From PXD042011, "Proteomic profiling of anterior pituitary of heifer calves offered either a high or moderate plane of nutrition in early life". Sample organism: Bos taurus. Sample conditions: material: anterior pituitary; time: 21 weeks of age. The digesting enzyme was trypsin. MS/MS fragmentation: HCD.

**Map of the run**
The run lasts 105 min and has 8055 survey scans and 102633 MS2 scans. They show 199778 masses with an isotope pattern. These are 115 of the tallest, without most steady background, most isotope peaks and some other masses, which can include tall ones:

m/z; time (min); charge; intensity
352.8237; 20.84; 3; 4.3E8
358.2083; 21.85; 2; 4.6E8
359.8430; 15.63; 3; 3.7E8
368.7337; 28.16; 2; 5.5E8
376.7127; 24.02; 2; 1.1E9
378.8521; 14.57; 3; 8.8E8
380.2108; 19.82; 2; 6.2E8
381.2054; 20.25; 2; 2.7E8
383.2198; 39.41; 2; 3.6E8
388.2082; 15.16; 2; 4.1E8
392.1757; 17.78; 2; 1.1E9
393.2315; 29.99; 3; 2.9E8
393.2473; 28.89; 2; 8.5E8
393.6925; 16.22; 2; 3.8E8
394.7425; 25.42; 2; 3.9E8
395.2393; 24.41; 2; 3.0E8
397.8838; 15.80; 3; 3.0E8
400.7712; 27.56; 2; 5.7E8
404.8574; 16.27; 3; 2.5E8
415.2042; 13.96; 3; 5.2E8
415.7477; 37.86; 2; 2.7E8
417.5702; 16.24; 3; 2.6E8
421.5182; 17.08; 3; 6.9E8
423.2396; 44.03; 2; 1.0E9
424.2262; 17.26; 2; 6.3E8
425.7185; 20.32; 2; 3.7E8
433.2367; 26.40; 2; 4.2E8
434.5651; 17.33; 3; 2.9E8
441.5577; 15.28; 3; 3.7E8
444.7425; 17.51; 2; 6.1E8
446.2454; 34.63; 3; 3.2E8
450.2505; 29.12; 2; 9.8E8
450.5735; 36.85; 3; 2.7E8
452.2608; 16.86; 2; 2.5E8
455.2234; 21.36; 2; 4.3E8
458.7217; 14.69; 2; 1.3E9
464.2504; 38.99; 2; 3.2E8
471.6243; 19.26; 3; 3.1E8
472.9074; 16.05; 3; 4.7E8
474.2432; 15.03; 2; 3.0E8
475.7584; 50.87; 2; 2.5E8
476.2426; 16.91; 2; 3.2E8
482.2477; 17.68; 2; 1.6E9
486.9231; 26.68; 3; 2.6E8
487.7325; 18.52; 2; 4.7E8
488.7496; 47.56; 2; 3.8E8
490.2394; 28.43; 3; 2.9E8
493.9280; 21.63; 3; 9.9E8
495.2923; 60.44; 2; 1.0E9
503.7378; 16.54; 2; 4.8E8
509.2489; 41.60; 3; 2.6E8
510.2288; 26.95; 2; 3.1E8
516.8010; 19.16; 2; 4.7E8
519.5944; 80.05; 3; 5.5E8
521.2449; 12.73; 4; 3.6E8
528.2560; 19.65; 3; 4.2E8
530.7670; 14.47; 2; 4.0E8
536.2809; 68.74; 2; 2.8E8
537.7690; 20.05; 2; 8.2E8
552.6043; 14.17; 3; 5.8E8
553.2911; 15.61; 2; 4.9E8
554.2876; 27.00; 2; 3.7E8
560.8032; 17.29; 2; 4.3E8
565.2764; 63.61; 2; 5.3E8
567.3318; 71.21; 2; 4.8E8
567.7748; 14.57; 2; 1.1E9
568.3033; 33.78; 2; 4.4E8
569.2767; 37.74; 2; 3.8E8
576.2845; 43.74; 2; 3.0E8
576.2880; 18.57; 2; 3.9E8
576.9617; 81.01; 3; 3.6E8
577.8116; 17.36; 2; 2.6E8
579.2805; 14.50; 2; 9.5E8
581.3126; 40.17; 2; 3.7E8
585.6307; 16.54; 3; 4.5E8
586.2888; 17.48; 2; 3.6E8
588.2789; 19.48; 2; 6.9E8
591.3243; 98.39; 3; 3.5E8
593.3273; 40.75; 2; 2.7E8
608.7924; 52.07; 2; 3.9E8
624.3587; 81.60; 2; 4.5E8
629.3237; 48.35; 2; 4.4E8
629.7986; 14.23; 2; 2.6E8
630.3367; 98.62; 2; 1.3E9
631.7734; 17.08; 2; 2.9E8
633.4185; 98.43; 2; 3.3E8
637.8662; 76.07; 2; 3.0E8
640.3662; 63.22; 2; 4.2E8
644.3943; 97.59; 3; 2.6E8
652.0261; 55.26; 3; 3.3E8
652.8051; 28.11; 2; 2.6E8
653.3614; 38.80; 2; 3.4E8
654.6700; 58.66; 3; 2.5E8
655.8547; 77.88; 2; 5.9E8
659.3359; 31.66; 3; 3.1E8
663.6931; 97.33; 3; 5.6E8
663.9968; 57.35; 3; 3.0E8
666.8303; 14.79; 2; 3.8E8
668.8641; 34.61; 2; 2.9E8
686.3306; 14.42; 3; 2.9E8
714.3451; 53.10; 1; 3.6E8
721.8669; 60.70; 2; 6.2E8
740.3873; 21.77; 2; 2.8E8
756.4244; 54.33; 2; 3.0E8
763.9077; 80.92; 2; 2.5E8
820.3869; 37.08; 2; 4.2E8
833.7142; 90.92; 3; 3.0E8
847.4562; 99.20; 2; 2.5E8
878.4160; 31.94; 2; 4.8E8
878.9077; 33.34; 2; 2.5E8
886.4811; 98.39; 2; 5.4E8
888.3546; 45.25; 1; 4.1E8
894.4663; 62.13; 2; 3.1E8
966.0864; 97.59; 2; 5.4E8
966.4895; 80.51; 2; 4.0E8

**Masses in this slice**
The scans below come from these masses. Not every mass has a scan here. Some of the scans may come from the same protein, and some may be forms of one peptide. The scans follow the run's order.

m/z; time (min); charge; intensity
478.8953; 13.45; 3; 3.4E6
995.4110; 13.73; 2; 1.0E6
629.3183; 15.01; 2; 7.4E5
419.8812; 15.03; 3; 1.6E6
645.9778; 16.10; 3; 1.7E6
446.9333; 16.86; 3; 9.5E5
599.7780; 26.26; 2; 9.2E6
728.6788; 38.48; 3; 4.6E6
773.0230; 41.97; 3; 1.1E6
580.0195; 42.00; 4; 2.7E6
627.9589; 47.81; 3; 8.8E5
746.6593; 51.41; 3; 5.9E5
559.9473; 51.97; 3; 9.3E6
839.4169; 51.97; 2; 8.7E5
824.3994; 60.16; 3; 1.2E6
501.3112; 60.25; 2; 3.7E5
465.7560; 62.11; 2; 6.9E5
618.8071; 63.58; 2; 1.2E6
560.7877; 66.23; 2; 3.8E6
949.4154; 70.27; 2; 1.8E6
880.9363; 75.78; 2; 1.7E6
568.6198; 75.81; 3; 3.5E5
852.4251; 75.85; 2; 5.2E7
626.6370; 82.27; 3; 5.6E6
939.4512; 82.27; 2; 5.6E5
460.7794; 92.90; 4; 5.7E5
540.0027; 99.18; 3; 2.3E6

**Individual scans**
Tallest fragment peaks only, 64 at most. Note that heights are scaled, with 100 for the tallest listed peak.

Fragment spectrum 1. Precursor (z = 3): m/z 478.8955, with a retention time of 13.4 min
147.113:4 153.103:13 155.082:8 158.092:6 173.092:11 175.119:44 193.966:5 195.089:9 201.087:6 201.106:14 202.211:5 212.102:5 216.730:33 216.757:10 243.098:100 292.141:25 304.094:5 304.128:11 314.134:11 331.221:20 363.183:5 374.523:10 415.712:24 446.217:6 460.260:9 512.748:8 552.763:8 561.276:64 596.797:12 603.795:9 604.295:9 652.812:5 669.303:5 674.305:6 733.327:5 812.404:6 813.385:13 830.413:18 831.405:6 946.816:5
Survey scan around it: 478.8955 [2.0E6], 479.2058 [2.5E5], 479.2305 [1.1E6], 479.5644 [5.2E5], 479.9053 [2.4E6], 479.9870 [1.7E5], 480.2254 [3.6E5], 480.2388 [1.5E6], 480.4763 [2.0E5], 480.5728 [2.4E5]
Sequence: [Acetyl]-AEAPGHPGSEERR (99%)
Labelled peaks:
147.113 4 unknown
153.103 13 unknown
155.082 8 internal PG
158.092 6 y1-NH3
173.092 11 internal EA-CO
175.119 44 y1
193.966 5 unknown
195.089 9 internal GH
201.087 6 internal EA
201.106 14 unknown
202.211 5 unknown
212.102 5 unknown
216.730 33 unknown
216.757 10 unknown
243.098 100 b2
292.141 25 internal PGH
304.094 5 unknown
304.128 11 unknown
314.134 11 b3
331.221 20 y2
363.183 5 unknown
374.523 10 y10(3+)
415.712 24 y7(2+)
446.217 6 internal PGHPG
460.260 9 y3
512.748 8 y9(2+)
552.763 8 y10-NH3(2+)
561.276 64 y10(2+)
596.797 12 y11(2+)
603.795 9 unknown
604.295 9 unknown
652.812 5 unknown
669.303 5 unknown
674.305 6 unknown
733.327 5 unknown
812.404 6 y7-H2O
813.385 13 y7-NH3
830.413 18 y7
831.405 6 unknown
946.816 5 unknown

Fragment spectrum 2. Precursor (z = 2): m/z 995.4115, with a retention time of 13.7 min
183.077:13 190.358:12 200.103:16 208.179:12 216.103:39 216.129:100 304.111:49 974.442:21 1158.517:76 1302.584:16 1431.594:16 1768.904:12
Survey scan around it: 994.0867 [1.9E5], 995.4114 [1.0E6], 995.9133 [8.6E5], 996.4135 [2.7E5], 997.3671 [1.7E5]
Sequence: AQDEDEGSPSPEQSEQEK (60%); or another sequence or form (40%)
Labelled peaks:
183.077 13 b2-NH3
190.358 12 unknown
200.103 16 b2
208.179 12 unknown
216.103 39 unknown
216.129 100 unknown
304.111 49 unknown
974.442 21 y8
1158.517 76 y10
1302.584 16 y12
1431.594 16 unknown
1768.904 12 unknown

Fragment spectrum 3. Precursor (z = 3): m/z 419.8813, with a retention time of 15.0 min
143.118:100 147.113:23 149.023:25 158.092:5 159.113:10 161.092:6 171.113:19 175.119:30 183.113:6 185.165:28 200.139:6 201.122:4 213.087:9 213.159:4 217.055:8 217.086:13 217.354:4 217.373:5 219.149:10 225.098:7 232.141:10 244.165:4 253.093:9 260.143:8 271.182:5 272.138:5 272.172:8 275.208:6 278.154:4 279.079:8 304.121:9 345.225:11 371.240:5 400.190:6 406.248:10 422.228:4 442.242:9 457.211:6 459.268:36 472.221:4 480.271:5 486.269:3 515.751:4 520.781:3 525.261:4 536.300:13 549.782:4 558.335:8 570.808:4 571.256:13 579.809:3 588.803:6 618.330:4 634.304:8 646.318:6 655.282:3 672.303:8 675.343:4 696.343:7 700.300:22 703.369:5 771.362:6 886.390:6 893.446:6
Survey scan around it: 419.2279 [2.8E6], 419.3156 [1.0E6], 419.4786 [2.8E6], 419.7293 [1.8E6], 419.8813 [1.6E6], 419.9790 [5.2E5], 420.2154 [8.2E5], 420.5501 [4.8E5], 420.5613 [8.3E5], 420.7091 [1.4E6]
Sequence: RDQGNEVNIGR (99%)
Labelled peaks:
143.118 100 unknown
147.113 23 unknown
149.023 25 unknown
158.092 5 y1-NH3
159.113 10 unknown
161.092 6 unknown
171.113 19 unknown
175.119 30 y1
183.113 6 unknown
185.165 28 unknown
200.139 6 unknown
201.122 4 unknown
213.087 9 unknown
213.159 4 unknown
217.055 8 unknown
217.086 13 unknown
217.354 4 unknown
217.373 5 unknown
219.149 10 unknown
225.098 7 unknown
232.141 10 y2
244.165 4 unknown
253.093 9 unknown
260.143 8 unknown
271.182 5 unknown
272.138 5 b2
272.172 8 unknown
275.208 6 unknown
278.154 4 unknown
279.079 8 unknown
304.121 9 unknown
345.225 11 y3
371.240 5 unknown
400.190 6 b3
406.248 10 unknown
422.228 4 unknown
442.242 9 y4-NH3
457.211 6 b4
459.268 36 y4
472.221 4 unknown
480.271 5 unknown
486.269 3 unknown
515.751 4 unknown
520.781 3 unknown
525.261 4 unknown
536.300 13 unknown
549.782 4 unknown
558.335 8 y5
570.808 4 unknown
571.256 13 b5
579.809 3 unknown
588.803 6 unknown
618.330 4 unknown
634.304 8 unknown
646.318 6 unknown
655.282 3 unknown
672.303 8 a6
675.343 4 unknown
696.343 7 unknown
700.300 22 b6
703.369 5 unknown
771.362 6 unknown
886.390 6 unknown
893.446 6 unknown

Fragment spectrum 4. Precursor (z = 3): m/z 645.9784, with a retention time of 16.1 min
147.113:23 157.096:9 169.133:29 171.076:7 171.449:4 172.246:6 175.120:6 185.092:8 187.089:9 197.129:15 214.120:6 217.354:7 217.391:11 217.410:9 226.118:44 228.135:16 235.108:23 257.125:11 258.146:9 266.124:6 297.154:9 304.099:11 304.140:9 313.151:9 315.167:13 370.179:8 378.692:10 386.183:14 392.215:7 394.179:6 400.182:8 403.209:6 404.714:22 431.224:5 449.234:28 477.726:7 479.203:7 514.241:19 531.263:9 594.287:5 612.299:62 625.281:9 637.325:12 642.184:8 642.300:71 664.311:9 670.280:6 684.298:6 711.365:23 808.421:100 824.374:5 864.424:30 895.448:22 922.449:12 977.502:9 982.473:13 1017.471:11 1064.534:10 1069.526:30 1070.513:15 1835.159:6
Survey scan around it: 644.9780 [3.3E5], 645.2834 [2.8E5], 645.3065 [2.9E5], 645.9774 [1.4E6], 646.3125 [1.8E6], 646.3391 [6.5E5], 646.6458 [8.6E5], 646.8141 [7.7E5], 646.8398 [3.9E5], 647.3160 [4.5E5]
Sequence: FTHQQPQSSSPVYGSSAK (99%)
Labelled peaks:
147.113 23 y1
157.096 9 internal SP-CO
169.133 29 internal PV-CO
171.076 7 unknown
171.449 4 unknown
172.246 6 unknown
175.120 6 unknown
185.092 8 internal SP
187.089 9 unknown
197.129 15 internal PV
214.120 6 unknown
217.354 7 unknown
217.391 11 unknown
217.410 9 unknown
226.118 44 internal QP
228.135 16 unknown
235.108 23 unknown
257.125 11 internal QQ
258.146 9 unknown
266.124 6 internal HQ
297.154 9 unknown
304.099 11 unknown
304.140 9 unknown
313.151 9 internal PQS
315.167 13 unknown
370.179 8 b6(2+)
378.692 10 unknown
386.183 14 b3
392.215 7 y4
394.179 6 unknown
400.182 8 internal PQSS
403.209 6 unknown
404.714 22 y8(2+)
431.224 5 y5-H2O
449.234 28 y5
477.726 7 b8(2+)
479.203 7 unknown
514.241 19 b4
531.263 9 unknown
594.287 5 y6-H2O
612.299 62 y6
625.281 9 unknown
637.325 12 unknown
642.184 8 unknown
642.300 71 b5
664.311 9 unknown
670.280 6 unknown
684.298 6 unknown
711.365 23 y7
808.421 100 y8
824.374 5 unknown
864.424 30 unknown
895.448 22 y9
922.449 12 unknown
977.502 9 unknown
982.473 13 unknown
1017.471 11 unknown
1064.534 10 unknown
1069.526 30 y11
1070.513 15 unknown
1835.159 6 unknown

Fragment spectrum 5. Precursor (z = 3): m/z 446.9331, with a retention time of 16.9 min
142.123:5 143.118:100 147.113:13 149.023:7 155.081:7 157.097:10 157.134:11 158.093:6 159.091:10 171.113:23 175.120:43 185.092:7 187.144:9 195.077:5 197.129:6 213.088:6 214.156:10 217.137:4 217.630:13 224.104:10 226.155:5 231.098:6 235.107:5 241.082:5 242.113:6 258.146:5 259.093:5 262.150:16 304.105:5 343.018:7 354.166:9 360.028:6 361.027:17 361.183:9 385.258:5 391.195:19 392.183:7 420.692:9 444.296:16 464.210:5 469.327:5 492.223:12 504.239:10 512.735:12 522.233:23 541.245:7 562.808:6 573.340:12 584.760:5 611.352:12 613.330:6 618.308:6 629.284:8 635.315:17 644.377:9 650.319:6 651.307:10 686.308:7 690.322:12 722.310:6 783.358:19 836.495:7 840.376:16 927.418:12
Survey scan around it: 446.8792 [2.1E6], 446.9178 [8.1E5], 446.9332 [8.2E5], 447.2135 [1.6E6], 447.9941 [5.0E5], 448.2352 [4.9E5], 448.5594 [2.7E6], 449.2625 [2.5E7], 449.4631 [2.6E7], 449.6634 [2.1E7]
Sequence: ALRKPEAEGVIR (90%)
Labelled peaks:
142.123 5 unknown
143.118 100 unknown
147.113 13 unknown
149.023 7 unknown
155.081 7 unknown
157.097 10 unknown
157.134 11 a2
158.093 6 y1-NH3
159.091 10 unknown
171.113 23 unknown
175.120 43 y1
185.092 7 unknown
187.144 9 unknown
195.077 5 unknown
197.129 6 unknown
213.088 6 unknown
214.156 10 unknown
217.137 4 unknown
217.630 13 unknown
224.104 10 unknown
226.155 5 unknown
231.098 6 unknown
235.107 5 unknown
241.082 5 unknown
242.113 6 unknown
258.146 5 unknown
259.093 5 unknown
262.150 16 unknown
304.105 5 unknown
343.018 7 unknown
354.166 9 unknown
360.028 6 unknown
361.027 17 unknown
361.183 9 unknown
385.258 5 unknown
391.195 19 unknown
392.183 7 unknown
420.692 9 unknown
444.296 16 y4
464.210 5 unknown
469.327 5 b4
492.223 12 unknown
504.239 10 unknown
512.735 12 unknown
522.233 23 unknown
541.245 7 unknown
562.808 6 unknown
573.340 12 y5
584.760 5 unknown
611.352 12 unknown
613.330 6 unknown
618.308 6 unknown
629.284 8 unknown
635.315 17 unknown
644.377 9 y6
650.319 6 unknown
651.307 10 unknown
686.308 7 unknown
690.322 12 unknown
722.310 6 unknown
783.358 19 unknown
836.495 7 unknown
840.376 16 unknown
927.418 12 unknown
Further peaks fit a co-eluting peptide: GLSGPSGPGHMADR [z=3] - b2 at 171.113, b3 at 258.146, y3 at 361.183, y4 at 492.223, y5 at 629.284, y6 at 686.308, y7 at 783.358, y9 at 927.418

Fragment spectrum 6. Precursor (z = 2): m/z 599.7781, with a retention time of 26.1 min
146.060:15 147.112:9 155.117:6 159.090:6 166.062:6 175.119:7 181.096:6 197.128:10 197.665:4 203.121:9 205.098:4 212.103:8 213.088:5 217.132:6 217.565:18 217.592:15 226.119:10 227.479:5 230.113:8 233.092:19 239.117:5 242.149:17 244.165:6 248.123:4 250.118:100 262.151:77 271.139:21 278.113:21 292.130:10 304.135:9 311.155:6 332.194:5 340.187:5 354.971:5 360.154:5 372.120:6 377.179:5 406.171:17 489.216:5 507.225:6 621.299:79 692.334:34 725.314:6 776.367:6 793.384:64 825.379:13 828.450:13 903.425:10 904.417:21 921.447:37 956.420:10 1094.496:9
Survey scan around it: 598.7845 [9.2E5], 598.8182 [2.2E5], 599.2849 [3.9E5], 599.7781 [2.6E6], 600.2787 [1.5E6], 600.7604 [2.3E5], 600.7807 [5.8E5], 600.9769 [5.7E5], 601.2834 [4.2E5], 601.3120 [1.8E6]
Sequence: NYQTAPFDSR (99%)
Labelled peaks:
146.060 15 unknown
147.112 9 unknown
155.117 6 unknown
159.090 6 unknown
166.062 6 unknown
175.119 7 y1
181.096 6 unknown
197.128 10 unknown
197.665 4 unknown
203.121 9 unknown
205.098 4 unknown
212.103 8 internal QT-H2O
213.088 5 unknown
217.132 6 unknown
217.565 18 unknown
217.592 15 unknown
226.119 10 unknown
227.479 5 unknown
230.113 8 internal QT
233.092 19 unknown
239.117 5 unknown
242.149 17 unknown
244.165 6 unknown
248.123 4 unknown
250.118 100 a2
262.151 77 y2
271.139 21 unknown
278.113 21 b2
292.130 10 internal YQ
304.135 9 unknown
311.155 6 y5(2+)
332.194 5 unknown
340.187 5 unknown
354.971 5 unknown
360.154 5 y3-NH3
372.120 6 unknown
377.179 5 y3
406.171 17 b3
489.216 5 unknown
507.225 6 b4
621.299 79 y5
692.334 34 y6
725.314 6 unknown
776.367 6 unknown
793.384 64 y7
825.379 13 unknown
828.450 13 unknown
903.425 10 y8-H2O
904.417 21 y8-NH3
921.447 37 y8
956.420 10 unknown
1094.496 9 unknown

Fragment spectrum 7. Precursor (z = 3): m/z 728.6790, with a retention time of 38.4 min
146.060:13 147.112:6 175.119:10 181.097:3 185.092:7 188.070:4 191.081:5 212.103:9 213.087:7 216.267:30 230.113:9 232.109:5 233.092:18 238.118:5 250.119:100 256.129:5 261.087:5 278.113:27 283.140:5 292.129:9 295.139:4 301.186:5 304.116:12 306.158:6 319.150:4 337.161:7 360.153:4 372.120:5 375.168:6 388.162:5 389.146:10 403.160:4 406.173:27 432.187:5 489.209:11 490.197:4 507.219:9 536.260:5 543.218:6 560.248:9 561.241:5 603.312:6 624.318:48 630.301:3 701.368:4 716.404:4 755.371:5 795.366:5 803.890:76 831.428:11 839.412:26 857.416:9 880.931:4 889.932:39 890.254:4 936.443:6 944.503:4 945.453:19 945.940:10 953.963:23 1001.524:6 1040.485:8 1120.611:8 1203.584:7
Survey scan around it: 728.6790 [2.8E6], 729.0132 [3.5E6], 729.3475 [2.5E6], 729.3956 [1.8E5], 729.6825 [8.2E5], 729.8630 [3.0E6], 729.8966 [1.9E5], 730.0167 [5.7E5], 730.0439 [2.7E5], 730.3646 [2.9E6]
Compared with scan 6, this peptide measures about 985.47 Da heavier. Recurring here: scan 6's b2, b3, b4 and y1. Shifted by that mass, divided by the ion's charge: scan 6's y5(2+) to 803.890 (y13(2+) here).
Sequence: NYQTAPFDSRFPNQNQTR (90%)
Labelled peaks:
146.060 13 unknown
147.112 6 unknown
175.119 10 y1
181.097 3 unknown
185.092 7 unknown
188.070 4 unknown
191.081 5 unknown
212.103 9 internal PN
213.087 7 unknown
216.267 30 unknown
230.113 9 internal QT
232.109 5 unknown
233.092 18 unknown
238.118 5 unknown
250.119 100 a2
256.129 5 unknown
261.087 5 b2-NH3
278.113 27 b2
283.140 5 unknown
292.129 9 internal YQ
295.139 4 unknown
301.186 5 unknown
304.116 12 unknown
306.158 6 unknown
319.150 4 unknown
337.161 7 unknown
360.153 4 internal PFD
372.120 5 unknown
375.168 6 unknown
388.162 5 b3-H2O
389.146 10 b3-NH3
403.160 4 unknown
406.173 27 b3
432.187 5 unknown
489.209 11 b4-H2O
490.197 4 b4-NH3
507.219 9 b4
536.260 5 unknown
543.218 6 unknown
560.248 9 b5-H2O
561.241 5 unknown
603.312 6 unknown
624.318 48 y10(2+)
630.301 3 unknown
701.368 4 unknown
716.404 4 unknown
755.371 5 y12(2+)
795.366 5 unknown
803.890 76 y13(2+)
831.428 11 unknown
839.412 26 y14(2+)
857.416 9 y7
880.931 4 y15-H2O(2+)
889.932 39 y15(2+)
890.254 4 unknown
936.443 6 unknown
944.503 4 unknown
945.453 19 y16-NH3(2+)
945.940 10 b16-H2O(2+)
953.963 23 y16(2+)
1001.524 6 unknown
1040.485 8 unknown
1120.611 8 unknown
1203.584 7 unknown

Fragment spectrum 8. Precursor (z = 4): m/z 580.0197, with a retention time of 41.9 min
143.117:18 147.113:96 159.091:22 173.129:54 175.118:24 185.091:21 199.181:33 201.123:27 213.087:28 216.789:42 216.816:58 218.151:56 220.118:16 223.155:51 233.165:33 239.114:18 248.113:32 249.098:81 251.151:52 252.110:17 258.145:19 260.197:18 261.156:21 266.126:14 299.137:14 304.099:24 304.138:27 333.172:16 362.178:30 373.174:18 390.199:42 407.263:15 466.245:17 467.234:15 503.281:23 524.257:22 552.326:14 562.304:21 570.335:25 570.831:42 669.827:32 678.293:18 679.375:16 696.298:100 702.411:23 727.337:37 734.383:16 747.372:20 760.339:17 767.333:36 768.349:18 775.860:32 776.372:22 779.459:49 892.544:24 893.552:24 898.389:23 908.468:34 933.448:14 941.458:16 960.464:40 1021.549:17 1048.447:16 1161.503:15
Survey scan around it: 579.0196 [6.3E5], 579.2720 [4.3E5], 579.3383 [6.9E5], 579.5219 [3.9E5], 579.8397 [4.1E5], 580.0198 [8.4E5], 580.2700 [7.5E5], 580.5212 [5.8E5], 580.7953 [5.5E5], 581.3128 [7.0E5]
Sequence: KYTMGDAPDYDRSQWLNEK (90%)
Labelled peaks:
143.117 18 unknown
147.113 96 y1
159.091 22 Imm-W
173.129 54 unknown
175.118 24 unknown
185.091 21 unknown
199.181 33 unknown
201.123 27 unknown
213.087 28 unknown
216.789 42 unknown
216.816 58 unknown
218.151 56 unknown
220.118 16 unknown
223.155 51 unknown
233.165 33 unknown
239.114 18 unknown
248.113 32 unknown
249.098 81 unknown
251.151 52 unknown
252.110 17 unknown
258.145 19 y2-H2O
260.197 18 unknown
261.156 21 unknown
266.126 14 unknown
299.137 14 unknown
304.099 24 unknown
304.138 27 unknown
333.172 16 unknown
362.178 30 unknown
373.174 18 y3-NH3
390.199 42 y3
407.263 15 unknown
466.245 17 unknown
467.234 15 unknown
503.281 23 y4
524.257 22 b4
552.326 14 unknown
562.304 21 unknown
570.335 25 unknown
570.831 42 unknown
669.827 32 y10(2+)
678.293 18 b6-H2O
679.375 16 unknown
696.298 100 b6
702.411 23 unknown
727.337 37 y11(2+)
734.383 16 unknown
747.372 20 unknown
760.339 17 unknown
767.333 36 b7
768.349 18 unknown
775.860 32 y12(2+)
776.372 22 unknown
779.459 49 unknown
892.544 24 unknown
893.552 24 unknown
898.389 23 unknown
908.468 34 unknown
933.448 14 unknown
941.458 16 unknown
960.464 40 unknown
1021.549 17 unknown
1048.447 16 unknown
1161.503 15 unknown

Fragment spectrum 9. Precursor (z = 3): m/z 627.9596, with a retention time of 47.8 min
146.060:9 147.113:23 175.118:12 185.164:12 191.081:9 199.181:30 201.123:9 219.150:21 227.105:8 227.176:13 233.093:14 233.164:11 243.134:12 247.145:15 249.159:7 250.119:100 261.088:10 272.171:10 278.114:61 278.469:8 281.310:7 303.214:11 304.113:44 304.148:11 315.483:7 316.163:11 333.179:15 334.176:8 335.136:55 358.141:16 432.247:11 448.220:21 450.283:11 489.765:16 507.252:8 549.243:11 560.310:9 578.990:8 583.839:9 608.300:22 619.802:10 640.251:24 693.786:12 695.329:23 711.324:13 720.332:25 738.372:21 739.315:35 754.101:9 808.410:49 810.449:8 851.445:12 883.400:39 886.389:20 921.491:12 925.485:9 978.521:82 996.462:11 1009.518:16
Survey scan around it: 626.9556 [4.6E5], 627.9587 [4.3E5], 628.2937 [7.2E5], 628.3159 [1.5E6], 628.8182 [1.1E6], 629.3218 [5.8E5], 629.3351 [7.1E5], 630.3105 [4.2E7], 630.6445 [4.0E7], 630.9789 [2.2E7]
Sequence: HVGEGC[Carbamidomethyl]VFIYC[Carbamidomethyl]QVGEK (99%)
Labelled peaks:
146.060 9 unknown
147.113 23 y1
175.118 12 unknown
185.164 12 unknown
191.081 9 unknown
199.181 30 unknown
201.123 9 unknown
219.150 21 unknown
227.105 8 unknown
227.176 13 unknown
233.093 14 unknown
233.164 11 unknown
243.134 12 unknown
247.145 15 unknown
249.159 7 unknown
250.119 100 unknown
261.088 10 unknown
272.171 10 unknown
278.114 61 unknown
278.469 8 unknown
281.310 7 unknown
303.214 11 unknown
304.113 44 unknown
304.148 11 unknown
315.483 7 unknown
316.163 11 unknown
333.179 15 y3
334.176 8 unknown
335.136 55 unknown
358.141 16 unknown
432.247 11 y4
448.220 21 unknown
450.283 11 unknown
489.765 16 unknown
507.252 8 unknown
549.243 11 unknown
560.310 9 y5
578.990 8 unknown
583.839 9 unknown
608.300 22 unknown
619.802 10 unknown
640.251 24 b6
693.786 12 unknown
695.329 23 unknown
711.324 13 a7
720.332 25 y6
738.372 21 unknown
739.315 35 b7
754.101 9 unknown
808.410 49 unknown
810.449 8 unknown
851.445 12 unknown
883.400 39 y7
886.389 20 b8
921.491 12 unknown
925.485 9 unknown
978.521 82 unknown
996.462 11 y8
1009.518 16 unknown

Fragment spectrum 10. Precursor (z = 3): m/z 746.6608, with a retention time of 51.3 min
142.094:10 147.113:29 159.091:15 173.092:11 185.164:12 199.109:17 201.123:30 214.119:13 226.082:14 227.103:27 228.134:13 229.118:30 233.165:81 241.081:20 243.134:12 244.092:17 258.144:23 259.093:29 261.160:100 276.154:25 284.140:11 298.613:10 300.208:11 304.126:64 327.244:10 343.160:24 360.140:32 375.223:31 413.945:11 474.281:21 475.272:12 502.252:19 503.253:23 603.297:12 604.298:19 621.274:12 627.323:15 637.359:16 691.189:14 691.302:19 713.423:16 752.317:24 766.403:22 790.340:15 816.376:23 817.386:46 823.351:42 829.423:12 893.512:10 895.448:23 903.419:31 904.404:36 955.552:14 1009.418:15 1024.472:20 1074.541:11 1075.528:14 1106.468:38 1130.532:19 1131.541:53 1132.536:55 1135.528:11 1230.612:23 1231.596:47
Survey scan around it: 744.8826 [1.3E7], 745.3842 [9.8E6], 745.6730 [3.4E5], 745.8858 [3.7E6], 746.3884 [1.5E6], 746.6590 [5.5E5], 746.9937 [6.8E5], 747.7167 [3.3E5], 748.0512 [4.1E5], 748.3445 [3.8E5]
Sequence: VENPGTYQQDPWAMTDEEK (99%)
Labelled peaks:
142.094 10 unknown
147.113 29 y1
159.091 15 Imm-W
173.092 11 unknown
185.164 12 unknown
199.109 17 unknown
201.123 30 a2
214.119 13 unknown
226.082 14 unknown
227.103 27 unknown
228.134 13 unknown
229.118 30 b2
233.165 81 unknown
241.081 20 unknown
243.134 12 unknown
244.092 17 unknown
258.144 23 y2-H2O
259.093 29 unknown
261.160 100 unknown
276.154 25 y2
284.140 11 unknown
298.613 10 unknown
300.208 11 unknown
304.126 64 unknown
327.244 10 unknown
343.160 24 b3
360.140 32 unknown
375.223 31 unknown
413.945 11 unknown
474.281 21 unknown
475.272 12 unknown
502.252 19 unknown
503.253 23 unknown
603.297 12 unknown
604.298 19 unknown
621.274 12 y5
627.323 15 unknown
637.359 16 unknown
691.189 14 unknown
691.302 19 unknown
713.423 16 unknown
752.317 24 y6
766.403 22 unknown
790.340 15 unknown
816.376 23 unknown
817.386 46 unknown
823.351 42 y7
829.423 12 unknown
893.512 10 unknown
895.448 23 unknown
903.419 31 unknown
904.404 36 unknown
955.552 14 unknown
1009.418 15 y8
1024.472 20 unknown
1074.541 11 unknown
1075.528 14 unknown
1106.468 38 y9
1130.532 19 unknown
1131.541 53 unknown
1132.536 55 unknown
1135.528 11 unknown
1230.612 23 unknown
1231.596 47 unknown

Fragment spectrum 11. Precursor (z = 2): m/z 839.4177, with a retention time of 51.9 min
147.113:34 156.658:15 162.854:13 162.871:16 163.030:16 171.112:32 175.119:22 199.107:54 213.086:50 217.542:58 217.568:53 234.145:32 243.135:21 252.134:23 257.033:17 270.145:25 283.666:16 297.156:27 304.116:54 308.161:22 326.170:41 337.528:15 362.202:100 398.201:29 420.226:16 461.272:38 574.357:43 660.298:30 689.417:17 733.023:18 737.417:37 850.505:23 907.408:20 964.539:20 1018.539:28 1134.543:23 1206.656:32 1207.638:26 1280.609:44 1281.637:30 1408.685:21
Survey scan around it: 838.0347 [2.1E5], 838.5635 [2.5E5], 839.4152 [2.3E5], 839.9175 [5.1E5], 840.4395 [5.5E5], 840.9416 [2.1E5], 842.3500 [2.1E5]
Sequence: TPAQFDAEELRAAMK (99%)
Labelled peaks:
147.113 34 y1
156.658 15 unknown
162.854 13 unknown
162.871 16 unknown
163.030 16 unknown
171.112 32 a2
175.119 22 unknown
199.107 54 b2
213.086 50 unknown
217.542 58 unknown
217.568 53 unknown
234.145 32 unknown
243.135 21 unknown
252.134 23 b3-H2O
257.033 17 unknown
270.145 25 b3
283.666 16 unknown
297.156 27 internal PAQ
304.116 54 unknown
308.161 22 unknown
326.170 41 unknown
337.528 15 unknown
362.202 100 unknown
398.201 29 b4
420.226 16 y4
461.272 38 unknown
574.357 43 unknown
660.298 30 b6
689.417 17 y6
733.023 18 unknown
737.417 37 unknown
850.505 23 unknown
907.408 20 unknown
964.539 20 unknown
1018.539 28 y9
1134.543 23 unknown
1206.656 32 unknown
1207.638 26 unknown
1280.609 44 unknown
1281.637 30 unknown
1408.685 21 y12
Further peaks fit a co-eluting peptide: ETLENQNLYLVGASK [z=2] - y2 at 234.145, y4 at 362.202, y5 at 461.272, y6 at 574.357, y7 at 737.417, y8 at 850.505, y9 at 964.539

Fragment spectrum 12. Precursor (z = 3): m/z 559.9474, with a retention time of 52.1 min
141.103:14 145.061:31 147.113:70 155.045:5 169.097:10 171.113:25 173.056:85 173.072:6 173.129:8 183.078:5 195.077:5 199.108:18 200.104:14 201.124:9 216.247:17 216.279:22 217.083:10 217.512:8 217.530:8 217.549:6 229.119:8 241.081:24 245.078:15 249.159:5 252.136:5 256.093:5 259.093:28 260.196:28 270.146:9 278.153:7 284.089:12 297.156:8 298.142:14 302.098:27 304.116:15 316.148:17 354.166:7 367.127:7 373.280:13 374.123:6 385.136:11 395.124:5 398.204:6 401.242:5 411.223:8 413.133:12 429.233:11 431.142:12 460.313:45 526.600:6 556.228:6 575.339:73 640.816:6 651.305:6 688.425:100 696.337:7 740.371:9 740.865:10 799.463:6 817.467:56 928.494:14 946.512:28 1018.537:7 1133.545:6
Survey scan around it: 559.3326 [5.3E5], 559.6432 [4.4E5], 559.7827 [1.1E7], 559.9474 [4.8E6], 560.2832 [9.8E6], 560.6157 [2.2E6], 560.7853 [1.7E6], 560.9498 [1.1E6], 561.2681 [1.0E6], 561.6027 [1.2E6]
Same neutral mass as scan 11, at another charge and at about the same time. Recurring here: scan 11's b2, b3, b4, y1 and y9.
Sequence: TPAQFDAEELRAAMK (99%)
Labelled peaks:
141.103 14 unknown
145.061 31 unknown
147.113 70 y1
155.045 5 unknown
169.097 10 unknown
171.113 25 a2
173.056 85 unknown
173.072 6 unknown
173.129 8 unknown
183.078 5 unknown
195.077 5 unknown
199.108 18 b2
200.104 14 unknown
201.124 9 unknown
216.247 17 unknown
216.279 22 unknown
217.083 10 unknown
217.512 8 unknown
217.530 8 unknown
217.549 6 unknown
229.119 8 unknown
241.081 24 unknown
245.078 15 unknown
249.159 5 unknown
252.136 5 b3-H2O
256.093 5 unknown
259.093 28 unknown
260.196 28 unknown
270.146 9 b3
278.153 7 y2
284.089 12 unknown
297.156 8 unknown
298.142 14 unknown
302.098 27 unknown
304.116 15 unknown
316.148 17 unknown
354.166 7 unknown
367.127 7 unknown
373.280 13 unknown
374.123 6 unknown
385.136 11 unknown
395.124 5 unknown
398.204 6 b4
401.242 5 unknown
411.223 8 unknown
413.133 12 unknown
429.233 11 unknown
431.142 12 unknown
460.313 45 unknown
526.600 6 unknown
556.228 6 unknown
575.339 73 unknown
640.816 6 y11(2+)
651.305 6 unknown
688.425 100 unknown
696.337 7 y12-NH3(2+)
740.371 9 y13(2+)
740.865 10 unknown
799.463 6 unknown
817.467 56 unknown
928.494 14 unknown
946.512 28 unknown
1018.537 7 y9
1133.545 6 unknown
Further peaks fit a co-eluting peptide: GDEELDSLIK [z=2] - b2 at 173.056, y2 at 260.196, b3 at 302.098, y3 at 373.280, b4 at 431.142, y4 at 460.313, y5 at 575.339, y6 at 688.425, y7 at 817.467, y8 at 946.512

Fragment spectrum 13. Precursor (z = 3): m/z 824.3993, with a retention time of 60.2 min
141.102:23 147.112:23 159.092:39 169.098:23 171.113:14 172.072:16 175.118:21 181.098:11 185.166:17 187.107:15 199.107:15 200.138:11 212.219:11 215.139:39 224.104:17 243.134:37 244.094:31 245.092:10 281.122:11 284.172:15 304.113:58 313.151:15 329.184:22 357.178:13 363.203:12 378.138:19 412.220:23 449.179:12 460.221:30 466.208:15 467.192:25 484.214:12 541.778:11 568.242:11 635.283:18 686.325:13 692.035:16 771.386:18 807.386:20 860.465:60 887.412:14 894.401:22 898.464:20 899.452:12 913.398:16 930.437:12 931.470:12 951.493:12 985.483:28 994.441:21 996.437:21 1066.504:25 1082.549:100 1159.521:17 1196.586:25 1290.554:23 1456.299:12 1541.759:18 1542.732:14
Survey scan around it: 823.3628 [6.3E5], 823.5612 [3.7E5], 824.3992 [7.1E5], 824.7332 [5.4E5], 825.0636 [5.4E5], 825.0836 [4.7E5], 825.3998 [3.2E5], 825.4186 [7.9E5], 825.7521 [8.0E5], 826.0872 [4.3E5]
Sequence: [Carbamidomethyl]-GGPGSAVSPYPTFNPSSDVEALHK (35%); or another sequence or form (65%)
Labelled peaks:
141.102 23 unknown
147.112 23 y1
159.092 39 unknown
169.098 23 unknown
171.113 14 unknown
172.072 16 b2
175.118 21 unknown
181.098 11 unknown
185.166 17 unknown
187.107 15 unknown
199.107 15 unknown
200.138 11 unknown
212.219 11 unknown
215.139 39 unknown
224.104 17 unknown
243.134 37 unknown
244.094 31 unknown
245.092 10 unknown
281.122 11 unknown
284.172 15 y2
304.113 58 unknown
313.151 15 internal PGSA
329.184 22 unknown
357.178 13 unknown
363.203 12 unknown
378.138 19 unknown
412.220 23 internal PGSAV
449.179 12 unknown
460.221 30 internal PTFN
466.208 15 b6-H2O
467.192 25 unknown
484.214 12 b6
541.778 11 y10(2+)
568.242 11 unknown
635.283 18 unknown
686.325 13 unknown
692.035 16 unknown
771.386 18 y14(2+)
807.386 20 unknown
860.465 60 unknown
887.412 14 unknown
894.401 22 unknown
898.464 20 y8
899.452 12 unknown
913.398 16 unknown
930.437 12 b10
931.470 12 unknown
951.493 12 unknown
985.483 28 y9
994.441 21 unknown
996.437 21 unknown
1066.504 25 unknown
1082.549 100 y10
1159.521 17 unknown
1196.586 25 y11
1290.554 23 unknown
1456.299 12 unknown
1541.759 18 y14
1542.732 14 unknown

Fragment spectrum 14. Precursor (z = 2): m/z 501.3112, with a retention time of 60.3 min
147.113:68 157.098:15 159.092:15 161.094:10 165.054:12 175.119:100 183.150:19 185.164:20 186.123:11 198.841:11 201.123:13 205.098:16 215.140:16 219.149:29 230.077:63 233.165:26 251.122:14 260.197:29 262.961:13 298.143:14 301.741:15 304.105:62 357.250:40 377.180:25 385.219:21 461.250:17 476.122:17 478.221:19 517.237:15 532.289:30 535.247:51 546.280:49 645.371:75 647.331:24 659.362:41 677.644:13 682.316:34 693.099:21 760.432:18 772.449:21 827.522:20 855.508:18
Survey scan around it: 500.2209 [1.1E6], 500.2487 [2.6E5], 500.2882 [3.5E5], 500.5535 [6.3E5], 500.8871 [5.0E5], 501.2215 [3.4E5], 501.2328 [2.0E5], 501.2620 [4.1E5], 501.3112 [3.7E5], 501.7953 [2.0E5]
Sequence: RLDFLPLK (98%)
Labelled peaks:
147.113 68 y1
157.098 15 unknown
159.092 15 unknown
161.094 10 unknown
165.054 12 unknown
175.119 100 unknown
183.150 19 unknown
185.164 20 unknown
186.123 11 unknown
198.841 11 unknown
201.123 13 unknown
205.098 16 unknown
215.140 16 unknown
219.149 29 unknown
230.077 63 unknown
233.165 26 unknown
251.122 14 unknown
260.197 29 y2
262.961 13 unknown
298.143 14 unknown
301.741 15 unknown
304.105 62 unknown
357.250 40 y3
377.180 25 unknown
385.219 21 b3
461.250 17 unknown
476.122 17 unknown
478.221 19 unknown
517.237 15 unknown
532.289 30 b4
535.247 51 unknown
546.280 49 unknown
645.371 75 b5
647.331 24 unknown
659.362 41 unknown
677.644 13 unknown
682.316 34 unknown
693.099 21 unknown
760.432 18 unknown
772.449 21 unknown
827.522 20 unknown
855.508 18 b7

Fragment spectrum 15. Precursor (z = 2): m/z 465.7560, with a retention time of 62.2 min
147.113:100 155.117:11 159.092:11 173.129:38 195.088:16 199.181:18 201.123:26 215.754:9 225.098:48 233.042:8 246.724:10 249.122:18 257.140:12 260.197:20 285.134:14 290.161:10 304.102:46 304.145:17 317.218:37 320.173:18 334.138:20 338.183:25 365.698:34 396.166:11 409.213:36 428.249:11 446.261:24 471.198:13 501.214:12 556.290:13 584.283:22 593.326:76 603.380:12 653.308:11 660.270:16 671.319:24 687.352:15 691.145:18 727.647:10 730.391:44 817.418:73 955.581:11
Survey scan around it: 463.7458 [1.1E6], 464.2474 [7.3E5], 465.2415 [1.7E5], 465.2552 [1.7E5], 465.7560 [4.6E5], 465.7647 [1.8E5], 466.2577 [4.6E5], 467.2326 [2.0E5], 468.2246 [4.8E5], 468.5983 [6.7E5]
Sequence: ISHFEGLK (99%)
Labelled peaks:
147.113 100 y1
155.117 11 unknown
159.092 11 unknown
173.129 38 a2
195.088 16 unknown
199.181 18 unknown
201.123 26 b2
215.754 9 unknown
225.098 48 internal SH
233.042 8 unknown
246.724 10 unknown
249.122 18 unknown
257.140 12 internal HF-CO
260.197 20 y2
285.134 14 internal HF
290.161 10 unknown
304.102 46 unknown
304.145 17 unknown
317.218 37 y3
320.173 18 b3-H2O
334.138 20 internal FEG
338.183 25 b3
365.698 34 y6(2+)
396.166 11 unknown
409.213 36 y7(2+)
428.249 11 y4-H2O
446.261 24 y4
471.198 13 internal HFEG
501.214 12 unknown
556.290 13 unknown
584.283 22 unknown
593.326 76 y5
603.380 12 unknown
653.308 11 b6-H2O
660.270 16 unknown
671.319 24 b6
687.352 15 unknown
691.145 18 unknown
727.647 10 unknown
730.391 44 y6
817.418 73 y7
955.581 11 unknown

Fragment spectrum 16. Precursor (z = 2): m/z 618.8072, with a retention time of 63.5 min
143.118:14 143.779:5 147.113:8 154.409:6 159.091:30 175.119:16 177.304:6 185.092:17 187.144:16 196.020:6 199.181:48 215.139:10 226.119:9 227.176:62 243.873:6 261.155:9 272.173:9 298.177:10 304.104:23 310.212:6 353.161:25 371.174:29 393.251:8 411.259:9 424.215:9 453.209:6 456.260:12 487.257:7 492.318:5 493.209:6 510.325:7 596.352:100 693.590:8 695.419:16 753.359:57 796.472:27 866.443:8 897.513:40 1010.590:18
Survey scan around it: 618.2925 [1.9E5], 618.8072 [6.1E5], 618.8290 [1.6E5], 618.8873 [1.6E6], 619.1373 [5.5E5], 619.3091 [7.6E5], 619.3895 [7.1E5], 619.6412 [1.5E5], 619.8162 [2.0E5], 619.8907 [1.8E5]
Sequence: PSWIPTMYGGK (99%)
Labelled peaks:
143.118 14 unknown
143.779 5 unknown
147.113 8 y1
154.409 6 unknown
159.091 30 Imm-W
175.119 16 unknown
177.304 6 unknown
185.092 17 b2
187.144 16 unknown
196.020 6 unknown
199.181 48 unknown
215.139 10 unknown
226.119 9 unknown
227.176 62 unknown
243.873 6 unknown
261.155 9 y3
272.173 9 unknown
298.177 10 unknown
304.104 23 unknown
310.212 6 unknown
353.161 25 b3-H2O
371.174 29 b3
393.251 8 unknown
411.259 9 unknown
424.215 9 y4
453.209 6 unknown
456.260 12 unknown
487.257 7 unknown
492.318 5 unknown
493.209 6 internal PTMY
510.325 7 unknown
596.352 100 unknown
693.590 8 unknown
695.419 16 unknown
753.359 57 y7
796.472 27 unknown
866.443 8 y8
897.513 40 unknown
1010.590 18 unknown

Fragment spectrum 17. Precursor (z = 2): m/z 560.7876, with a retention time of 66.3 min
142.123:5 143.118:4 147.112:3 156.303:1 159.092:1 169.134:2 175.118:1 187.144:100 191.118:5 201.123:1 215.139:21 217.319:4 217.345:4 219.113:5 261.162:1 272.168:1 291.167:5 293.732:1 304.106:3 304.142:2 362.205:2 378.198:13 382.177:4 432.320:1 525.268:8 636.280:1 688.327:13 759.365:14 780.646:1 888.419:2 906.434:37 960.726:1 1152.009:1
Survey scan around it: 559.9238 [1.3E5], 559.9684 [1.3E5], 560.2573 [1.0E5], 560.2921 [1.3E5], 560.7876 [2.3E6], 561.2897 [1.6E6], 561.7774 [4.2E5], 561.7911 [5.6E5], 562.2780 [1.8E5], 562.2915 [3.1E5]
Sequence: TIFAYFSGSK (99%)
Labelled peaks:
142.123 5 unknown
143.118 4 unknown
147.112 3 y1
156.303 1 unknown
159.092 1 unknown
169.134 2 unknown
175.118 1 unknown
187.144 100 a2
191.118 5 internal FA-CO
201.123 1 unknown
215.139 21 b2
217.319 4 unknown
217.345 4 unknown
219.113 5 internal FA
261.162 1 internal IF
272.168 1 unknown
291.167 5 y3
293.732 1 unknown
304.106 3 unknown
304.142 2 unknown
362.205 2 b3
378.198 13 y4
382.177 4 internal FAY
432.320 1 unknown
525.268 8 y5
636.280 1 unknown
688.327 13 y6
759.365 14 y7
780.646 1 unknown
888.419 2 y8-H2O
906.434 37 y8
960.726 1 unknown
1152.009 1 unknown

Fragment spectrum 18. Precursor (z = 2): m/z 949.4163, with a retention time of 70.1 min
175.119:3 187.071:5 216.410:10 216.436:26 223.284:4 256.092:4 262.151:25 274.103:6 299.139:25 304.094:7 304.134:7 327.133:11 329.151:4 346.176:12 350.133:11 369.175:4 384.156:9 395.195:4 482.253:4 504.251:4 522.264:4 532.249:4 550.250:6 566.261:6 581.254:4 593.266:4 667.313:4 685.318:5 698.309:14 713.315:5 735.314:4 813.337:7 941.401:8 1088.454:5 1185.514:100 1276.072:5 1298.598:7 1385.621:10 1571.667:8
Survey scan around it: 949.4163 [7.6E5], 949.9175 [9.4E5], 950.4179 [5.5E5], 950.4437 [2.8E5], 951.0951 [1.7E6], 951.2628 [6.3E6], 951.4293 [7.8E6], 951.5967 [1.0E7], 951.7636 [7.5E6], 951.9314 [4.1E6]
Sequence: YYGESLPFGADSFSDSR (99%)
Labelled peaks:
175.119 3 y1
187.071 5 internal GE
216.410 10 unknown
216.436 26 unknown
223.284 4 unknown
256.092 4 internal GES-H2O
262.151 25 y2
274.103 6 internal GES
299.139 25 a2
304.094 7 unknown
304.134 7 unknown
327.133 11 b2
329.151 4 unknown
346.176 12 unknown
350.133 11 internal YGE
369.175 4 unknown
384.156 9 b3
395.195 4 unknown
482.253 4 unknown
504.251 4 unknown
522.264 4 unknown
532.249 4 unknown
550.250 6 unknown
566.261 6 unknown
581.254 4 unknown
593.266 4 y11(2+)
667.313 4 unknown
685.318 5 a6
698.309 14 y6
713.315 5 b6
735.314 4 unknown
813.337 7 y7
941.401 8 y9
1088.454 5 y10
1185.514 100 y11
1276.072 5 unknown
1298.598 7 y12
1385.621 10 y13
1571.667 8 unknown

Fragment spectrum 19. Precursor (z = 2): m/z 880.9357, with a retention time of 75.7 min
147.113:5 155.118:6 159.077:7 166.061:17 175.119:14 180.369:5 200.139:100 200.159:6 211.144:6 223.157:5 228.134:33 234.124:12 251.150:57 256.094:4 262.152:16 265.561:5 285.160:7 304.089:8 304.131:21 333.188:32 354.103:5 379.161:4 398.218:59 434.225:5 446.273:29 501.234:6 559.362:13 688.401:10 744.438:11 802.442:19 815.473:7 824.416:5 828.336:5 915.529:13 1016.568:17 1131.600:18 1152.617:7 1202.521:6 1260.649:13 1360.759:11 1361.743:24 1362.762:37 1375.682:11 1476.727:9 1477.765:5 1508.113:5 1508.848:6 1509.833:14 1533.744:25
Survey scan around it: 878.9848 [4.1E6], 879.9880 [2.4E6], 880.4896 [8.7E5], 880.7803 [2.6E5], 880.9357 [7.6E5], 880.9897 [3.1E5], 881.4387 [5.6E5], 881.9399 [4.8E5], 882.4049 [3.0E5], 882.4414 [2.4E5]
Sequence: [Carbamidomethyl]-GLGTDEDTLNEILASR (65%); or another sequence or form (35%)
Labelled peaks:
147.113 5 unknown
155.118 6 unknown
159.077 7 internal GT
166.061 17 unknown
175.119 14 y1
180.369 5 unknown
200.139 100 a2
200.159 6 unknown
211.144 6 unknown
223.157 5 unknown
228.134 33 b2
234.124 12 unknown
251.150 57 unknown
256.094 4 unknown
262.152 16 y2
265.561 5 unknown
285.160 7 b3
304.089 8 unknown
304.131 21 unknown
333.188 32 y3
354.103 5 unknown
379.161 4 unknown
398.218 59 unknown
434.225 5 unknown
446.273 29 y4
501.234 6 b5
559.362 13 y5
688.401 10 y6
744.438 11 unknown
802.442 19 y7
815.473 7 unknown
824.416 5 unknown
828.336 5 b8-H2O
915.529 13 y8
1016.568 17 y9
1131.600 18 y10
1152.617 7 unknown
1202.521 6 b11
1260.649 13 y11
1360.759 11 unknown
1361.743 24 unknown
1362.762 37 unknown
1375.682 11 y12
1476.727 9 y13
1477.765 5 unknown
1508.113 5 unknown
1508.848 6 unknown
1509.833 14 unknown
1533.744 25 y14

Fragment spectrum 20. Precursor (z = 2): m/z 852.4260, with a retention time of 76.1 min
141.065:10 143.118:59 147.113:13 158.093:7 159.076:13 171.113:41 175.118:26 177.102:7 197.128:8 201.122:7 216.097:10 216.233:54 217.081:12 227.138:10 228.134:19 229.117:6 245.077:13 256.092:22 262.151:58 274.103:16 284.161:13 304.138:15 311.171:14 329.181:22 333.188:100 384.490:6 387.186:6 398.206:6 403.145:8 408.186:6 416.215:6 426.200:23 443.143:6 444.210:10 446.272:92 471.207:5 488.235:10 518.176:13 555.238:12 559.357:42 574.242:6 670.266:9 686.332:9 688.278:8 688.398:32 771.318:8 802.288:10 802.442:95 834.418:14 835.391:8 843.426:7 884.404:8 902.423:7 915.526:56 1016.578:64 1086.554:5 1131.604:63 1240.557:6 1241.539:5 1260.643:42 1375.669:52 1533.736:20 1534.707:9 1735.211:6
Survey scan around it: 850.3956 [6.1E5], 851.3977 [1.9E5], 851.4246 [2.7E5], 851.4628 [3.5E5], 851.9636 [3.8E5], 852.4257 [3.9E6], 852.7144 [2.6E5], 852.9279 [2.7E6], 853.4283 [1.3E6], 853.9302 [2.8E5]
Sequence: GLGTDEDTLNEILASR (99%)
Labelled peaks:
141.065 10 internal GT-H2O
143.118 59 a2
147.113 13 unknown
158.093 7 y1-NH3
159.076 13 internal GT
171.113 41 b2
175.118 26 y1
177.102 7 unknown
197.128 8 unknown
201.122 7 unknown
216.097 10 unknown
216.233 54 unknown
217.081 12 internal TD
227.138 10 unknown
228.134 19 b3
229.117 6 unknown
245.077 13 internal DE
256.092 22 internal GTD-H2O
262.151 58 y2
274.103 16 internal GTD
284.161 13 unknown
304.138 15 unknown
311.171 14 b4-H2O
329.181 22 b4
333.188 100 y3
384.490 6 unknown
387.186 6 internal LGTD
398.206 6 unknown
403.145 8 internal GTDE
408.186 6 unknown
416.215 6 a5
426.200 23 b5-H2O
443.143 6 unknown
444.210 10 b5
446.272 92 y4
471.207 5 unknown
488.235 10 unknown
518.176 13 unknown
555.238 12 b6-H2O
559.357 42 y5
574.242 6 unknown
670.266 9 b7-H2O
686.332 9 unknown
688.278 8 b7
688.398 32 y6
771.318 8 b8-H2O
802.288 10 unknown
802.442 95 y7
834.418 14 unknown
835.391 8 unknown
843.426 7 parent-H2O(2+)
884.404 8 b9-H2O
902.423 7 unknown
915.526 56 y8
1016.578 64 y9
1086.554 5 unknown
1131.604 63 y10
1240.557 6 unknown
1241.539 5 unknown
1260.643 42 y11
1375.669 52 y12
1533.736 20 y14
1534.707 9 unknown
1735.211 6 unknown

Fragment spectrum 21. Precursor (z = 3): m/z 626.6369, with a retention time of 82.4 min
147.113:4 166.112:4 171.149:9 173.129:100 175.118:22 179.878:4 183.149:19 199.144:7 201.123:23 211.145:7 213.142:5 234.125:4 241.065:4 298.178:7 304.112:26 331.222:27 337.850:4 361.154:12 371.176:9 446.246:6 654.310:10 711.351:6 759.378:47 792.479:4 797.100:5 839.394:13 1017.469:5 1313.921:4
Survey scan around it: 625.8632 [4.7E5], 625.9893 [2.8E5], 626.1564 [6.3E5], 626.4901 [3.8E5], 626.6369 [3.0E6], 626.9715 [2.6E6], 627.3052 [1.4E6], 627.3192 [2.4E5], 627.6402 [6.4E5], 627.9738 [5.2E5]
Sequence: SLC[Carbamidomethyl]PISWVSTWDDRR (90%)
Labelled peaks:
147.113 4 unknown
166.112 4 y2(2+)
171.149 9 unknown
173.129 100 a2
175.118 22 y1
179.878 4 unknown
183.149 19 internal PI-CO
199.144 7 unknown
201.123 23 b2
211.145 7 internal PI
213.142 5 unknown
234.125 4 unknown
241.065 4 unknown
298.178 7 internal PIS
304.112 26 unknown
331.222 27 y2
337.850 4 unknown
361.154 12 b3
371.176 9 internal LC[Carbamidomethyl]P
446.246 6 y3
654.310 10 y10(2+)
711.351 6 unknown
759.378 47 y12(2+)
792.479 4 unknown
797.100 5 unknown
839.394 13 y13(2+)
1017.469 5 y8-NH3
1313.921 4 unknown

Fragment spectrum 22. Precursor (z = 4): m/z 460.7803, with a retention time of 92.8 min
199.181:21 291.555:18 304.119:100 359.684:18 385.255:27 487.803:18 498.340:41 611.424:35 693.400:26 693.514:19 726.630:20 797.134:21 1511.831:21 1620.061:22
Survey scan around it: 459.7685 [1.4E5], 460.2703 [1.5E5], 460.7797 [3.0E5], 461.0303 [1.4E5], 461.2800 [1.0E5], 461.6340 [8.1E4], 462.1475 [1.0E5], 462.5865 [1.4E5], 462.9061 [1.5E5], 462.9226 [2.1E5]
Sequence: VNHIGPFLLTHLLLPR (60%); or another sequence or form (40%)
Labelled peaks:
199.181 21 unknown
291.555 18 unknown
304.119 100 unknown
359.684 18 unknown
385.255 27 y3
487.803 18 unknown
498.340 41 y4
611.424 35 y5
693.400 26 unknown
693.514 19 unknown
726.630 20 unknown
797.134 21 unknown
1511.831 21 unknown
1620.061 22 unknown

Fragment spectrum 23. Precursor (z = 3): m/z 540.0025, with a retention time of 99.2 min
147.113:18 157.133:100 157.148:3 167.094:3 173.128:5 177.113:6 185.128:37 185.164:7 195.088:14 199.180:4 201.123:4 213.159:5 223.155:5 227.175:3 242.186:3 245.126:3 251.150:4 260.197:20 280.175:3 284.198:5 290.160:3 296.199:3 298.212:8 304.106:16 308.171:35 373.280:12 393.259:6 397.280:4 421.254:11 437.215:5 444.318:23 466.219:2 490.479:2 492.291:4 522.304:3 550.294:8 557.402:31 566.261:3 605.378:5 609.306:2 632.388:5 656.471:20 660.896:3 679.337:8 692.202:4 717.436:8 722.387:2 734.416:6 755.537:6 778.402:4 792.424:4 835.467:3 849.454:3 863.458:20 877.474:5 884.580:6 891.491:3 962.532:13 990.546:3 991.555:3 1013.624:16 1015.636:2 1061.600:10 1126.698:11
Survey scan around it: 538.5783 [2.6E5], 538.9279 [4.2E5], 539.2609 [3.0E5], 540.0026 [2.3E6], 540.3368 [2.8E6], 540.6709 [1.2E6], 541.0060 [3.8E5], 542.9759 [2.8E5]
Sequence: ALLGHLEEVVLALLK (99%)
Labelled peaks:
147.113 18 y1
157.133 100 a2
157.148 3 unknown
167.094 3 internal GH-CO
173.128 5 unknown
177.113 6 unknown
185.128 37 b2
185.164 7 internal VL-CO
195.088 14 internal GH
199.180 4 internal LL-CO
201.123 4 unknown
213.159 5 internal VL
223.155 5 internal HL-CO
227.175 3 internal LL
242.186 3 y2-H2O
245.126 3 unknown
251.150 4 internal HL
260.197 20 y2
280.175 3 unknown
284.198 5 internal LLG
290.160 3 unknown
296.199 3 unknown
298.212 8 b3
304.106 16 unknown
308.171 35 internal LGH
373.280 12 y3
393.259 6 unknown
397.280 4 internal VLAL
421.254 11 internal LLGH
437.215 5 internal GHLE
444.318 23 y4
466.219 2 unknown
490.479 2 unknown
492.291 4 b5
522.304 3 b10-H2O(2+)
550.294 8 unknown
557.402 31 y5
566.261 3 unknown
605.378 5 b6
609.306 2 unknown
632.388 5 y11(2+)
656.471 20 y6
660.896 3 y12(2+)
679.337 8 unknown
692.202 4 unknown
717.436 8 y13(2+)
722.387 2 unknown
734.416 6 b7
755.537 6 y7
778.402 4 unknown
792.424 4 unknown
835.467 3 a8
849.454 3 unknown
863.458 20 b8
877.474 5 unknown
884.580 6 y8
891.491 3 unknown
962.532 13 b9
990.546 3 unknown
991.555 3 unknown
1013.624 16 y9
1015.636 2 unknown
1061.600 10 b10
1126.698 11 y10

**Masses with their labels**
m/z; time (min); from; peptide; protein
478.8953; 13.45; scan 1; [Acetyl]-AEAPGHPGSEERR; LSP1
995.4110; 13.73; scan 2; AQDEDEGSPSPEQSEQEK (uncertain); LSP1, if the peptide is right
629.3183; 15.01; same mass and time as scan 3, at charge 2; RDQGNEVNIGR; B4GALT4
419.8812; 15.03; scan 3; RDQGNEVNIGR; B4GALT4
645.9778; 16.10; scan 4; FTHQQPQSSSPVYGSSAK; PXN
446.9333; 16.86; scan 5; ALRKPEAEGVIR; MRPL11
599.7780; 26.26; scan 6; NYQTAPFDSR; COX6B1
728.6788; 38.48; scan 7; NYQTAPFDSRFPNQNQTR; COX6B1
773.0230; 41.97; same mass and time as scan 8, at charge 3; KYTMGDAPDYDRSQWLNEK; GSTM4
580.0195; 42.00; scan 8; KYTMGDAPDYDRSQWLNEK; GSTM4
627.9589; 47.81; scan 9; HVGEGC[Carbamidomethyl]VFIYC[Carbamidomethyl]QVGEK; TXNDC17
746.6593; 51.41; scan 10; VENPGTYQQDPWAMTDEEK; AIP
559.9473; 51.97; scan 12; TPAQFDAEELRAAMK; ANXA1
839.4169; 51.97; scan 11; TPAQFDAEELRAAMK; ANXA1
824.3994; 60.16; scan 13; [Carbamidomethyl]-GGPGSAVSPYPTFNPSSDVEALHK (only a guess); ANXA1, if the peptide is right
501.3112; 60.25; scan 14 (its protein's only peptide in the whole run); RLDFLPLK; ZFAND2B (rests on one peptide)
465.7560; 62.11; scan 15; ISHFEGLK; GSTM4
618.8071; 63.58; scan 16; PSWIPTMYGGK; PRCP
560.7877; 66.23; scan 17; TIFAYFSGSK; TXNDC17
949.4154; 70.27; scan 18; YYGESLPFGADSFSDSR; PRCP
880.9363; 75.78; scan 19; [Carbamidomethyl]-GLGTDEDTLNEILASR (uncertain); ANXA1, if the peptide is right
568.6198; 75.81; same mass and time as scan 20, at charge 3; GLGTDEDTLNEILASR; ANXA1
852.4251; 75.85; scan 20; GLGTDEDTLNEILASR; ANXA1
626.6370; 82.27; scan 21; SLC[Carbamidomethyl]PISWVSTWDDRR; COX6B1
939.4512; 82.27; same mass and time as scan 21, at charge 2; SLC[Carbamidomethyl]PISWVSTWDDRR; COX6B1
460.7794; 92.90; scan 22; VNHIGPFLLTHLLLPR (uncertain); DHRS13, if the peptide is right
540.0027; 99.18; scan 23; ALLGHLEEVVLALLK; ANXA1

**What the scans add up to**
- Scans 6, 7 and 21: 3 peptides of Cytochrome c oxidase subunit 6B1 (COX6B1, P00429). These scans cover residues 11-28 and 63-77 of its 86 residues.
- Scans 8 and 15: 2 peptides of Glutathione S-transferase (GSTM4, A1A4L7). These scans cover residues 32-50 and 185-192 of its 218 residues.
- Scans 9 and 17: 2 peptides of Thioredoxin domain-containing protein 17 (TXNDC17, A0AAA9T355). These scans cover residues 26-35 and 59-74 of its 123 residues.
- Scans 11, 12, 20 and 23: 3 peptides of Annexin A1 (ANXA1, P46193). These scans cover residues 99-144 of its 346 residues. Scans 13 and 19 may belong here too.
- Scans 16 and 18: 2 peptides of Lysosomal Pro-X carboxypeptidase (PRCP, Q2TA14). These scans cover residues 126-142 and 407-417 of its 499 residues.